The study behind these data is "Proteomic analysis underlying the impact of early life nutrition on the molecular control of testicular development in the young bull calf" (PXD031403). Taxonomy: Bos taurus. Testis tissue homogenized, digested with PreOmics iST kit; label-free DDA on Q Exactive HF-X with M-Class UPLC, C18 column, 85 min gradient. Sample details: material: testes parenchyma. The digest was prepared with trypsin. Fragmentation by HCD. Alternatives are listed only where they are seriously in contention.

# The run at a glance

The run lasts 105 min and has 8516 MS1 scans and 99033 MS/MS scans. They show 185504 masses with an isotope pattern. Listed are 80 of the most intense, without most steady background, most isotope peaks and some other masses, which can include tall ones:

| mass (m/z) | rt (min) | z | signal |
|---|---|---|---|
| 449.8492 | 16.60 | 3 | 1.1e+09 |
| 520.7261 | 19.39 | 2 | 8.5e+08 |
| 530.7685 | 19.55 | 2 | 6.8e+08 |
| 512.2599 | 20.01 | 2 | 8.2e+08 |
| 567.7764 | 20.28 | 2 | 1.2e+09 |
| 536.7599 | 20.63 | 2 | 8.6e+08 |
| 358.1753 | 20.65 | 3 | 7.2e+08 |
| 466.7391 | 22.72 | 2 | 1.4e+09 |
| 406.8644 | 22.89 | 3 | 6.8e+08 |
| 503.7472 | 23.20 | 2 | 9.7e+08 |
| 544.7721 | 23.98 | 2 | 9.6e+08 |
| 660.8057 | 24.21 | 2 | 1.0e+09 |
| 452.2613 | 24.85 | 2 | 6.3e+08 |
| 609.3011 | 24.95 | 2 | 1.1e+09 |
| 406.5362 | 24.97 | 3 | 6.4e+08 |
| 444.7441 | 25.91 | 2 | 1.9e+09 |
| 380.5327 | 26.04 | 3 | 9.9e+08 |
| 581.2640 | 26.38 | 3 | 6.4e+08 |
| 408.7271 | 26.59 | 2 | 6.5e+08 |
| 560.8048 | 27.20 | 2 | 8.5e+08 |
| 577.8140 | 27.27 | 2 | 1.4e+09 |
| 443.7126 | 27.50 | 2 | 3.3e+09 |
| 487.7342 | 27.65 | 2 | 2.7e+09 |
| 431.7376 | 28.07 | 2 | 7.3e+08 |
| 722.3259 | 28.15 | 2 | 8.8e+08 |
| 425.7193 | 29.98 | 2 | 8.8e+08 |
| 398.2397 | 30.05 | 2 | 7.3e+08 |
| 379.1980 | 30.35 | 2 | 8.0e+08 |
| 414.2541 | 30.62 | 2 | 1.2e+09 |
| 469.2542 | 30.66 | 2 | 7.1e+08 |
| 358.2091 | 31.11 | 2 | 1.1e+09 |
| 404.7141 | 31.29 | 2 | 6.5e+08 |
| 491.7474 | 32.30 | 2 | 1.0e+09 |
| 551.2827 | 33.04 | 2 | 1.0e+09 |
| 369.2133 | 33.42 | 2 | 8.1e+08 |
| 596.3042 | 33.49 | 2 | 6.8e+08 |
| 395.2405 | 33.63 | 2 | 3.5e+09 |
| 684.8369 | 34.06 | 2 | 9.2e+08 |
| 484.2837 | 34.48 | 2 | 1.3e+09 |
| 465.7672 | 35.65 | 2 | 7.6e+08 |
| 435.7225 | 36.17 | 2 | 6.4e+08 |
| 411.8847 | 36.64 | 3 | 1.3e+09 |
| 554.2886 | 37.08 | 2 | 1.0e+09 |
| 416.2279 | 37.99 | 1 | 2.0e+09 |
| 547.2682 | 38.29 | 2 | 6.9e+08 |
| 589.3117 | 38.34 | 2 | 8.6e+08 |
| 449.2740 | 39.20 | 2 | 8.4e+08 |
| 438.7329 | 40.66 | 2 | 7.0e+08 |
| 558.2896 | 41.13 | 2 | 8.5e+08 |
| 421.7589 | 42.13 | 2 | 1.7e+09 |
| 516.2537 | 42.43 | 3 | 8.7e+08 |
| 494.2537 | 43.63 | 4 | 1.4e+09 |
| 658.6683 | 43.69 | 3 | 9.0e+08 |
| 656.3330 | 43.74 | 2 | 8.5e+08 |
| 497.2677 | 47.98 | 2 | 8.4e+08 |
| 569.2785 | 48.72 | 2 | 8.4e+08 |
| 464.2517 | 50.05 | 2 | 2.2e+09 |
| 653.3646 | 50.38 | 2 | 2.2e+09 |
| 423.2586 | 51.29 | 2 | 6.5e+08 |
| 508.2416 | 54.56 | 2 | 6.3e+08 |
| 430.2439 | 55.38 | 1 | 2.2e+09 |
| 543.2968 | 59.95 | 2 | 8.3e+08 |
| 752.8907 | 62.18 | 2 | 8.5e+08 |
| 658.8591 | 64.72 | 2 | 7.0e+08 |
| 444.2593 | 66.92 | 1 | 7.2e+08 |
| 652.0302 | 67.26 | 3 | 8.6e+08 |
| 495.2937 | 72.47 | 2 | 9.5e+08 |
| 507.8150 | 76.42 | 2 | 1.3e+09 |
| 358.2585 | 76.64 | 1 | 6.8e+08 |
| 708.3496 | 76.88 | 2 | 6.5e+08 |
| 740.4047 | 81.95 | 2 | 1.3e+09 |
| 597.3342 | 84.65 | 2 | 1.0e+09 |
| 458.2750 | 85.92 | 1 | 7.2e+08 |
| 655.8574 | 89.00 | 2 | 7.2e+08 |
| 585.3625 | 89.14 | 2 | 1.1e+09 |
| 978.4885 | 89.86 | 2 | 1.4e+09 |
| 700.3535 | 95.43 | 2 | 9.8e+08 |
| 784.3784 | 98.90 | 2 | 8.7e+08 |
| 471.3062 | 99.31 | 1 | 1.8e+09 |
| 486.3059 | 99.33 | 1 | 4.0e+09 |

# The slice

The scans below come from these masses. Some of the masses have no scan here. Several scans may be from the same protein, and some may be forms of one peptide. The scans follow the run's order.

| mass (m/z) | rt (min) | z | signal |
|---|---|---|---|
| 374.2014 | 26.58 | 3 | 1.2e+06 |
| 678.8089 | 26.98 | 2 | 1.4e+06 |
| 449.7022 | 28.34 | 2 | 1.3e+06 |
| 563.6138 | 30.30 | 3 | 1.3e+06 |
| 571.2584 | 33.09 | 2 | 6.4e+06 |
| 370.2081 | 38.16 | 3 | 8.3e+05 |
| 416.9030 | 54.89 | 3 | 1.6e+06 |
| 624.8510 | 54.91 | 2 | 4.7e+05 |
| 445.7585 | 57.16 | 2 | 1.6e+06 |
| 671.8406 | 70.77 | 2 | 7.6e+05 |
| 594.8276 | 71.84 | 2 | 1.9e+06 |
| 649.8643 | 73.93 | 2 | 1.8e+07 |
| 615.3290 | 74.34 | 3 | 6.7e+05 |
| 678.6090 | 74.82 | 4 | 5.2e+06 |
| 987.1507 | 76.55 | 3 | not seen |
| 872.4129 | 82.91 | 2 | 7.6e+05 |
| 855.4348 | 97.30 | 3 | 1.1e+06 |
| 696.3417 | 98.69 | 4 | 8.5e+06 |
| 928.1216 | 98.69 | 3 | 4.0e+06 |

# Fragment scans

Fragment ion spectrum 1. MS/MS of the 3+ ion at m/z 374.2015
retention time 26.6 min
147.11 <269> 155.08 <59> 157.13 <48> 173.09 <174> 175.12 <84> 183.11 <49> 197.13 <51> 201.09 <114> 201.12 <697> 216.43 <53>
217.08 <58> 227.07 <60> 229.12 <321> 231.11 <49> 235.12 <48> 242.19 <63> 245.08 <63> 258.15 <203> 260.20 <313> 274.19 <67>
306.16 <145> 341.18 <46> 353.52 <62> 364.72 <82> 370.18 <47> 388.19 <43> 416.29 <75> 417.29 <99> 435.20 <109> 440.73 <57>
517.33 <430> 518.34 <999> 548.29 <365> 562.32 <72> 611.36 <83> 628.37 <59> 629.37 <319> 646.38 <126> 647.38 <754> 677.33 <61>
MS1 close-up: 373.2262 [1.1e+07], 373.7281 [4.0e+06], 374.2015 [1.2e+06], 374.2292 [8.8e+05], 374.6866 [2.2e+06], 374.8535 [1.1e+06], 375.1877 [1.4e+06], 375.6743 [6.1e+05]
ID: EEKSELKEK isolated at M+1
Probability: 0.30
Competing matches: QFDHPHIVK - 0.15
Peak labels (top candidate):
147.11  y1
517.33  y4
646.38  y5
258.15  y2-H2O
628.37  y5-H2O
518.34  y4 isotope
629.37  y5-H2O isotope
647.38  y5 isotope

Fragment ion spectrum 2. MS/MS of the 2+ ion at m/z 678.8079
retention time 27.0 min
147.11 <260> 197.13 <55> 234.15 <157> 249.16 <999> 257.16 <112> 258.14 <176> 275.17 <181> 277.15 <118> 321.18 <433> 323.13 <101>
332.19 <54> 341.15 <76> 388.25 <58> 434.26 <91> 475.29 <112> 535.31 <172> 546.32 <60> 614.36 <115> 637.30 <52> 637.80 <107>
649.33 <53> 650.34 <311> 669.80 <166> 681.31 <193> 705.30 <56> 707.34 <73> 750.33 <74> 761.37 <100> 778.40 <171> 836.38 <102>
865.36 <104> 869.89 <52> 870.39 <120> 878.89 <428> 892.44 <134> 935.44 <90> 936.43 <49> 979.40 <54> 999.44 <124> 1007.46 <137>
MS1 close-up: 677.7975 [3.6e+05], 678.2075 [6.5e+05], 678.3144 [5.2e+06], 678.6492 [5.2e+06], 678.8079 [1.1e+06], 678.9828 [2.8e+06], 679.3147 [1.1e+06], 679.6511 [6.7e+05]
ID: QTQYEDLM[Oxidation]GQK
Probability: 0.99
Peak labels:
147.11  y1
275.17  y2
332.19  y3
707.34  y6
836.38  y7
999.44  y8
257.16  y2-H2O
258.14  y2-NH3
935.44  y8-CH4SO
341.15  b3-NH3
669.80  prec-H2O 2+

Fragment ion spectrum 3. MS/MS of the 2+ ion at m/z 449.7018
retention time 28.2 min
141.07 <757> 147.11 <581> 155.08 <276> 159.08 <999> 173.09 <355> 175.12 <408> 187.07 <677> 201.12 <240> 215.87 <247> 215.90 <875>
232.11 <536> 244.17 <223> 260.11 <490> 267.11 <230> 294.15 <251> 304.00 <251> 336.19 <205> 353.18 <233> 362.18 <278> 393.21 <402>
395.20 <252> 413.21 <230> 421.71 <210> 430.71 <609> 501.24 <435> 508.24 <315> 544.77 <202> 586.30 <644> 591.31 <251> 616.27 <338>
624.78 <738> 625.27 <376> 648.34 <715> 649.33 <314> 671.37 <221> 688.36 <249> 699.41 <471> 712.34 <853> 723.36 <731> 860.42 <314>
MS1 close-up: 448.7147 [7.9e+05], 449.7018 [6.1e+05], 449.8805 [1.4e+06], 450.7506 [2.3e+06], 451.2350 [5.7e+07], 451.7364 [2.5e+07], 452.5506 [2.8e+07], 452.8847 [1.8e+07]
ID: GEGFDVM[Oxidation]K
Probability: 0.99
Peak labels:
147.11  y1
294.15  y2
393.21  y3
508.24  y4
712.34  y6
187.07  b2
591.31  y5-CH4SO
648.34  y6-CH4SO
159.08  a2
Probable second peptide in the scan: VC[Carbamidomethyl]VEHHTFYR, charge 3, m/z 449.88; its peaks: y1 175.12, b2 260.11, y4 586.30, b5 625.27, y5 723.36, y6 860.42

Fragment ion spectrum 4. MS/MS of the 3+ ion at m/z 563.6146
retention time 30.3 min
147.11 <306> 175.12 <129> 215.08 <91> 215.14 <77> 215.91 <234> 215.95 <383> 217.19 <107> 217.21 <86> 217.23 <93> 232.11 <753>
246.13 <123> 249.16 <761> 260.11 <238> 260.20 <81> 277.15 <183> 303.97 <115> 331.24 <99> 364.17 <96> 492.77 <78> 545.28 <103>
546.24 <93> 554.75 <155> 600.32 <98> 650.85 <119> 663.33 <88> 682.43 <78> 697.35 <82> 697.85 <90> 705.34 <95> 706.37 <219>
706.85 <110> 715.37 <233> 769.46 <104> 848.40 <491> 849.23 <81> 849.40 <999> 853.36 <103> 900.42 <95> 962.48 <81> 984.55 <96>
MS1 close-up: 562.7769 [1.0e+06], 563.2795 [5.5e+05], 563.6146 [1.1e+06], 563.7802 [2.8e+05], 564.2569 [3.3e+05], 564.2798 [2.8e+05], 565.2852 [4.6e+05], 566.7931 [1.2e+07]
ID: C[Carbamidomethyl]VETSQSQSHTLAIK
Probability: 0.99
Peak labels:
147.11  y1
260.20  y2
331.24  y3
682.43  y6
769.46  y7
984.55  y9
600.32  y11 2+
650.85  y12 2+
715.37  y13 2+
260.11  b2
706.37  y13-H2O 2+
706.85  y13-NH3 2+
232.11  a2

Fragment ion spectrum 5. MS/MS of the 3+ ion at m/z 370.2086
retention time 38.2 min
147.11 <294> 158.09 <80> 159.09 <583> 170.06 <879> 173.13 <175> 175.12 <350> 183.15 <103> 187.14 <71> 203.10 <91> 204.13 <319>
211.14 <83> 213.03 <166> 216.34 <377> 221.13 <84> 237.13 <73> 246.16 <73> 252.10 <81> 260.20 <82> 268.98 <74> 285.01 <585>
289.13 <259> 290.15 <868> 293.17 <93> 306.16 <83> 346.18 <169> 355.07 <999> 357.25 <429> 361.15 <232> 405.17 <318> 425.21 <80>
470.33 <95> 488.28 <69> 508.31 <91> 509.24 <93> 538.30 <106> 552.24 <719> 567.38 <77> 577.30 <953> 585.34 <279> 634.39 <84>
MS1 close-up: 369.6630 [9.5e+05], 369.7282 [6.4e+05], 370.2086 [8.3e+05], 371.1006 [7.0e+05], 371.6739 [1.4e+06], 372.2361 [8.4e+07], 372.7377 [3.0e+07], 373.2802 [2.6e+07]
ID: TSVHVPLEAR
Probability: 0.90
Peak labels:
175.12  y1
246.16  y2
488.28  y4
585.34  y5
293.17  y5 2+
425.21  b4
158.09  y1-NH3

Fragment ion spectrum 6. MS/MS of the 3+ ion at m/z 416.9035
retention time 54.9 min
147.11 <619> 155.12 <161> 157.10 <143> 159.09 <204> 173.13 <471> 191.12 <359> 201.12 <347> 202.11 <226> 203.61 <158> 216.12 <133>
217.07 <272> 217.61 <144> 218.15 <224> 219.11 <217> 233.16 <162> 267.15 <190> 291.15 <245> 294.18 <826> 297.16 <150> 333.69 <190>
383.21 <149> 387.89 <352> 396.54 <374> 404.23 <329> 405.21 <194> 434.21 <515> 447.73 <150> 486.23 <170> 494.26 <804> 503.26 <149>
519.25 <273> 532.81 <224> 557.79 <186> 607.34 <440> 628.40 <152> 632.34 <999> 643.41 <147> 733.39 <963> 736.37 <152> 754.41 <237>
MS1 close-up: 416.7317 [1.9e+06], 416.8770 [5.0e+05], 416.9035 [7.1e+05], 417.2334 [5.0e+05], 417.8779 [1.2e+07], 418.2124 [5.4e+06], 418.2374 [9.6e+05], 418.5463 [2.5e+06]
ID: SPADLHLSPLAK
Probability: 0.90
Peak labels:
147.11  y1
218.15  y2
628.40  y6
532.81  y10 2+
387.89  y11 3+
201.12  y2-NH3
157.10  a2

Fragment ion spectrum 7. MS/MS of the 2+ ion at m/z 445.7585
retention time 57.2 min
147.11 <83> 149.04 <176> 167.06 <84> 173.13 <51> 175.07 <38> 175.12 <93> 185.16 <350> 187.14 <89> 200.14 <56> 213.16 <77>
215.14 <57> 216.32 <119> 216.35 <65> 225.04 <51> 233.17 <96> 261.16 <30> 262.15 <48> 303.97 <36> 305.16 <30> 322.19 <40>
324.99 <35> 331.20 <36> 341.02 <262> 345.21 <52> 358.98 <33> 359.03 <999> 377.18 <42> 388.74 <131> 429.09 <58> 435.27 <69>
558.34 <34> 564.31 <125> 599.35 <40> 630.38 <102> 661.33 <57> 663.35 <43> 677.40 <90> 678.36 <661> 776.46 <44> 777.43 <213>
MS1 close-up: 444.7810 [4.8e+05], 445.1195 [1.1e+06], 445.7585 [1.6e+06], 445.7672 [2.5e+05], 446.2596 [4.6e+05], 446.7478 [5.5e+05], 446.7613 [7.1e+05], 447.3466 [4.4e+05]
ID: IVNELFR
Probability: 0.99
Peak labels:
175.12  y1
322.19  y2
435.27  y3
564.31  y4
678.36  y5
777.43  y6
213.16  b2
305.16  y2-NH3
661.33  y5-NH3
185.16  a2

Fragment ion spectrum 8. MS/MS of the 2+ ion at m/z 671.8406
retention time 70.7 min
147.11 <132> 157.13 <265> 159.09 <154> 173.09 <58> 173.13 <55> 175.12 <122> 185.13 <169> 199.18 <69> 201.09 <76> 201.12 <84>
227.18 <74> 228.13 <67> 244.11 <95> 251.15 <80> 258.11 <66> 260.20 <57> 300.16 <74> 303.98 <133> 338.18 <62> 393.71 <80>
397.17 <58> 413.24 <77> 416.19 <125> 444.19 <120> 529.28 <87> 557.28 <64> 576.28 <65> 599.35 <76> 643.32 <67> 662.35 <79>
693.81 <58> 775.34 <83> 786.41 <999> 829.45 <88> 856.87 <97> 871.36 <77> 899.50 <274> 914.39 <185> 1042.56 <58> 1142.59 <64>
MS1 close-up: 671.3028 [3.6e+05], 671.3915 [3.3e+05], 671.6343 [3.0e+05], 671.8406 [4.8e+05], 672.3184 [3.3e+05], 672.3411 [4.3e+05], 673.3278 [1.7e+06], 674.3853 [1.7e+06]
ID: AEGWLPLSEGQR
Probability: 0.99
Peak labels:
175.12  y1
576.28  y5
786.41  y7
393.71  y7 2+
899.50  y8
1142.59  y10
201.09  b2
258.11  b3
444.19  b4
557.28  b5
173.09  a2
416.19  a4
529.28  a5
173.13  int. LS-CO
201.12  int. LS
244.11  int. GW
159.09  immonium W

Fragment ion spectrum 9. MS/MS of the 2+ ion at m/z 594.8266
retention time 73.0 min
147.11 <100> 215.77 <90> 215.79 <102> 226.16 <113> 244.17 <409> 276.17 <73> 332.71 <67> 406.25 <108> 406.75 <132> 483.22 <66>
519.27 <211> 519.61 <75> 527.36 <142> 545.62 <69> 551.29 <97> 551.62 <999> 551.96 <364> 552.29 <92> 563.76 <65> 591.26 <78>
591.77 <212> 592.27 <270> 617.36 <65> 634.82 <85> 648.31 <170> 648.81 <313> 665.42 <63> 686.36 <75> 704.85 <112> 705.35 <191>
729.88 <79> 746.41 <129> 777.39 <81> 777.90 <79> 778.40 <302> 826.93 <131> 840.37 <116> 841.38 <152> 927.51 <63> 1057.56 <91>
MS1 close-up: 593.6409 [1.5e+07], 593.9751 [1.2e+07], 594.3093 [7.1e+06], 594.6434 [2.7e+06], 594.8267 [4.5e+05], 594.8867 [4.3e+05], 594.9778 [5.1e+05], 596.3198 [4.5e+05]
ID: IDTIEIITDR
Probability: 0.60
Peak labels:
617.36  y5
746.41  y6
1057.56  y9-H2O

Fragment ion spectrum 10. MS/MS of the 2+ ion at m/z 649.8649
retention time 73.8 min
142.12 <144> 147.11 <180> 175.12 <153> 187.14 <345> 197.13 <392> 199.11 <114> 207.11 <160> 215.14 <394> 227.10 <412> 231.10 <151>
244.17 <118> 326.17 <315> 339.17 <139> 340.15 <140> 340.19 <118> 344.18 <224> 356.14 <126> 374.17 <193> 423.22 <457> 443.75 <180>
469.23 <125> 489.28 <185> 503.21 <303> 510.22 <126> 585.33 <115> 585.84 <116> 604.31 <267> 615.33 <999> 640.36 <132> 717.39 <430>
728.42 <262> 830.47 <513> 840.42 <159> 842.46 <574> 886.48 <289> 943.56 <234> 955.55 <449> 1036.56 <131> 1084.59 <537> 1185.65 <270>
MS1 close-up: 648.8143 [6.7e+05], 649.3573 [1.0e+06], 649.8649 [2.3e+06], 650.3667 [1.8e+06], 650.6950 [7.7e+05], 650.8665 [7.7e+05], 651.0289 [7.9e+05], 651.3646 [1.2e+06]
ID: ITELNLPEELK
Probability: 0.99
Peak labels:
147.11  y1
615.33  y5
728.42  y6
842.46  y7
955.55  y8
1084.59  y9
1185.65  y10
215.14  b2
344.18  b3
197.13  b2-H2O
326.17  b3-H2O
187.14  a2
199.11  int. PE-CO
227.10  int. PE
231.10  int. TE
340.19  int. LPE
356.14  int. PEE
469.23  int. LPEE

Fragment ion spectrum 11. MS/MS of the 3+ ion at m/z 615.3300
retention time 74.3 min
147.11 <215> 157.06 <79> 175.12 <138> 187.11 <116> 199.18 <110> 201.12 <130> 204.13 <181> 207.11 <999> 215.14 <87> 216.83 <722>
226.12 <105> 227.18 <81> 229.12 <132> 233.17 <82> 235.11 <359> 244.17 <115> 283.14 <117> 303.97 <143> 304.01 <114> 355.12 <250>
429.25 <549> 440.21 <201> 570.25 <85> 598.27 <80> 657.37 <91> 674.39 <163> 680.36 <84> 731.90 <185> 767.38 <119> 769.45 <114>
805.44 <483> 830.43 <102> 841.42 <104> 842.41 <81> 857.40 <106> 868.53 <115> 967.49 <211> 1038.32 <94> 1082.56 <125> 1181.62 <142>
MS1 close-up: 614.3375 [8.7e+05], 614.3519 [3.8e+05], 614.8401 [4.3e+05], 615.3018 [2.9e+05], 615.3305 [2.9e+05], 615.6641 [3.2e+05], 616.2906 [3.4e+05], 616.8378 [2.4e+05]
ID: AYFDLQTHVIQVPQGK
Probability: 0.99
Peak labels:
147.11  y1
204.13  y2
429.25  y4
769.45  y7
868.53  y8
674.39  y12 2+
731.90  y13 2+
805.44  y14 2+
235.11  b2
187.11  y2-NH3
207.11  a2
201.12  int. DL-CO
226.12  int. PQ
229.12  int. DL
283.14  int. PQG

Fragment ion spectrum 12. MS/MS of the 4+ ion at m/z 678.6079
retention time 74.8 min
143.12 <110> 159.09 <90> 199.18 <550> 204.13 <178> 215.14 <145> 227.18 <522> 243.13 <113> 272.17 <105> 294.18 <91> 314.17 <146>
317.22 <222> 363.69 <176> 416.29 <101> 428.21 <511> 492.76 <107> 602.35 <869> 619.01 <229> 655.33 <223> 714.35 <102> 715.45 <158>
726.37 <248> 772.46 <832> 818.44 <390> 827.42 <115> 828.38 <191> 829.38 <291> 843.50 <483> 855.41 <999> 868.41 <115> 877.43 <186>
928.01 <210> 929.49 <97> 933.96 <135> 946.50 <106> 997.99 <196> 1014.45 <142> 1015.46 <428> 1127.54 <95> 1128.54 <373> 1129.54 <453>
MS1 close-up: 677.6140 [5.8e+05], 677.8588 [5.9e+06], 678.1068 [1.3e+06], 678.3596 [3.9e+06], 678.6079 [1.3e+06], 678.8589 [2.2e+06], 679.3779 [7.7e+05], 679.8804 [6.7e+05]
ID: unknown

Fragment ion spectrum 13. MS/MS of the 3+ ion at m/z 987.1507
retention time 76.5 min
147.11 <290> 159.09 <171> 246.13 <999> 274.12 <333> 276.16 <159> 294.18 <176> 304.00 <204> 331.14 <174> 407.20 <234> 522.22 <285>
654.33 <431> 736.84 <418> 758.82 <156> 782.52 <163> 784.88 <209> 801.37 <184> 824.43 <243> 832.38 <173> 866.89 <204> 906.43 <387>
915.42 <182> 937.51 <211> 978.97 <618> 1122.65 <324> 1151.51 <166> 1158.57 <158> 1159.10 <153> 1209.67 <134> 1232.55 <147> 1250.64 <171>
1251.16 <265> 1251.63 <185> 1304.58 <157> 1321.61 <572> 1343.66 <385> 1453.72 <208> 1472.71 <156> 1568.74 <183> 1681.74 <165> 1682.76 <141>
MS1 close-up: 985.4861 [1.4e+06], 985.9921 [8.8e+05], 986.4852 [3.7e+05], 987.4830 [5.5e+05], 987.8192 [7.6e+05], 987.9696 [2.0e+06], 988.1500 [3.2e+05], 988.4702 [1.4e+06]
ID: C[Carbamidomethyl]IGEGQFGDVHQGTYTSPENPALAVAIK
Probability: 0.90
Peak labels:
147.11  y1
782.52  y8
1122.65  y11
1209.67  y12
1250.64  y24 2+
1343.66  y26 2+
274.12  b2
331.14  b3
246.13  a2

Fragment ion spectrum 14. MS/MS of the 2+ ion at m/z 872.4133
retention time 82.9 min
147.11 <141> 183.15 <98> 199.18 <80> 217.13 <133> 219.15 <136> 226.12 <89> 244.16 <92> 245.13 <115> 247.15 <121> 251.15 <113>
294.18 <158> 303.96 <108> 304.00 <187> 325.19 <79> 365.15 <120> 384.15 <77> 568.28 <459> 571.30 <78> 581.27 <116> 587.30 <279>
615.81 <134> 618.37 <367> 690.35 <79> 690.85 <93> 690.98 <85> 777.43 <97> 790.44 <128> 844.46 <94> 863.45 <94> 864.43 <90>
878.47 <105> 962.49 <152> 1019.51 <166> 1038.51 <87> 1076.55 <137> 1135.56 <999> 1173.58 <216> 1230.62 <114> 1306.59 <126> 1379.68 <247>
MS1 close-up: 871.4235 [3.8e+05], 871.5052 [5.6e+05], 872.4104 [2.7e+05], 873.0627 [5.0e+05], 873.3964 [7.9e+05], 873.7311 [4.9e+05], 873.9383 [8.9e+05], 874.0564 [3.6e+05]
ID: YSNPFPC[Carbamidomethyl]TGGEVIFR
Probability: 0.90
Peak labels:
777.43  y7
878.47  y8
1038.51  y9
1135.56  y10
568.28  y10 2+
1379.68  y12
365.15  b3
Probable second peptide in the scan: VFEAMNSYDLGC[Carbamidomethyl]GPGGGDTAPQVFK, charge 3, m/z 873.06; its peaks: y1 147.11, b2 247.15, y2 294.18, y5 618.37, y7 790.44, y9 962.49, y13 1230.62

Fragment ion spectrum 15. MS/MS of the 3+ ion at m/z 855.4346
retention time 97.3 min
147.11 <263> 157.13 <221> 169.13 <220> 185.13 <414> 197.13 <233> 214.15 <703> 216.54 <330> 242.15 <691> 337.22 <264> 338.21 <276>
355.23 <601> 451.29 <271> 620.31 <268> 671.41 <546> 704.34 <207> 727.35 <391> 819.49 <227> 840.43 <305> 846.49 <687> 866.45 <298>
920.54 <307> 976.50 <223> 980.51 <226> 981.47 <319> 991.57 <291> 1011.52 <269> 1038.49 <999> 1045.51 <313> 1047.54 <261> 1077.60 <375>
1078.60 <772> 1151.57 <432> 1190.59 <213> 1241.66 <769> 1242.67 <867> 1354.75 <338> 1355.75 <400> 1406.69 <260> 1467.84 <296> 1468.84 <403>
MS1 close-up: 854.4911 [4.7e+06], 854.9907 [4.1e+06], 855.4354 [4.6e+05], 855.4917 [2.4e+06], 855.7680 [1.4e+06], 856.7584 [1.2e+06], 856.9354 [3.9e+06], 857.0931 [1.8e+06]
ID: LAASEAATAITHQAM[Oxidation]QILGGM[Oxidation]GYVK
Probability: 0.90
Peak labels:
147.11  y1
727.35  y7
840.43  y8
1011.52  y19 2+
1190.59  y23 2+
185.13  b2
976.50  b20 2+
157.13  a2

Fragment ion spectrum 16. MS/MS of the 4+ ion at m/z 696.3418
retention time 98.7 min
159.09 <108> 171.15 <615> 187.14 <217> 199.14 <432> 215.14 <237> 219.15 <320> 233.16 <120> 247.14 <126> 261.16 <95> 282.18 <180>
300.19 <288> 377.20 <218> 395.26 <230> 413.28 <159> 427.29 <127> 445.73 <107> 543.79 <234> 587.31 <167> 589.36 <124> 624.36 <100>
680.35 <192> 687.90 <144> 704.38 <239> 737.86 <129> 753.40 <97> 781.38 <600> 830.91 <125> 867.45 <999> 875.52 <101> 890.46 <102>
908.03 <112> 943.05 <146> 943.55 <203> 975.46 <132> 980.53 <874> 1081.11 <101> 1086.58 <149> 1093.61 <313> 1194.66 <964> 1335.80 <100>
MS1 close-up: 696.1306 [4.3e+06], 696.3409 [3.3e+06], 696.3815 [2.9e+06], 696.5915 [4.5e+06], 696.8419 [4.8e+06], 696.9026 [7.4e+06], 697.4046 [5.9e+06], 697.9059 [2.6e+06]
ID: LFSNPLMGDFVSDWSPVHEAAIHGR
Probability: 0.90
Peak labels:
624.36  y6
753.40  y7
377.20  y7 2+
890.46  y8
445.73  y8 2+
1086.58  y10
543.79  y10 2+
587.31  y11 2+
680.35  y12 2+
737.86  y13 2+
781.38  y14 2+
830.91  y15 2+
261.16  b2
975.46  b9
233.16  a2
159.09  immonium W
Probable second peptide in the scan: VVTLLYDLVTEK, charge 2, m/z 696.90; its peaks: b2 199.14, b3 300.19, b4 413.28, y5 589.36, y6 704.38, y7 867.45, y8 980.53, y9 1093.61, y10 1194.66

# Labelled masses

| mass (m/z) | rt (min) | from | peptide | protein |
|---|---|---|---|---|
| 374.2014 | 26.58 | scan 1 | EEKSELKEK isolated at M+1 (only a guess) | - |
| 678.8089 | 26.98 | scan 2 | QTQYEDLM[Oxidation]GQK | GRIPAP1 |
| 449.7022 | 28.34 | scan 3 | GEGFDVM[Oxidation]K | DRG2 |
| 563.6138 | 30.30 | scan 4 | C[Carbamidomethyl]VETSQSQSHTLAIK | ELP2 |
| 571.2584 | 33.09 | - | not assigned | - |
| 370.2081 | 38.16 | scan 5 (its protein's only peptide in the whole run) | TSVHVPLEAR | FRS2 (rests on one peptide) |
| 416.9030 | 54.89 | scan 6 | SPADLHLSPLAK | WIZ |
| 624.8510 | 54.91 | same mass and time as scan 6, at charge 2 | SPADLHLSPLAK | WIZ |
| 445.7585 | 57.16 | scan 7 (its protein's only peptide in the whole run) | IVNELFR | UBXN2B (rests on one peptide) |
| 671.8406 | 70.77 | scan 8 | AEGWLPLSEGQR | RBSN |
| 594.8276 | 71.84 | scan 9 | IDTIEIITDR (uncertain) | HNRNPA2B1, if the peptide is right |
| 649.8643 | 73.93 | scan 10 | ITELNLPEELK | ASB9 |
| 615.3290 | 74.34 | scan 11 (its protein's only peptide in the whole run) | AYFDLQTHVIQVPQGK | PHF10 (rests on one peptide) |
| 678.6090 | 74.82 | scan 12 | not assigned | - |
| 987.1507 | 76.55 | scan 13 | C[Carbamidomethyl]IGEGQFGDVHQGTYTSPENPALAVAIK | PTK2 |
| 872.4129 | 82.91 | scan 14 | YSNPFPC[Carbamidomethyl]TGGEVIFR | NTN4 |
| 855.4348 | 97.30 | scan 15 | LAASEAATAITHQAM[Oxidation]QILGGM[Oxidation]GYVK | ACADS |
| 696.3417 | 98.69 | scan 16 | LFSNPLMGDFVSDWSPVHEAAIHGR | ASB9 |
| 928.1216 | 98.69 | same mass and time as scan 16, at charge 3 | LFSNPLMGDFVSDWSPVHEAAIHGR | ASB9 |

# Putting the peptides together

- Scans 10 and 16: 2 peptides of Ankyrin repeat and SOCS box containing 9 (ASB9, E1BKE5). These scans cover residues 18-42 and 271-281 of its 287 residues.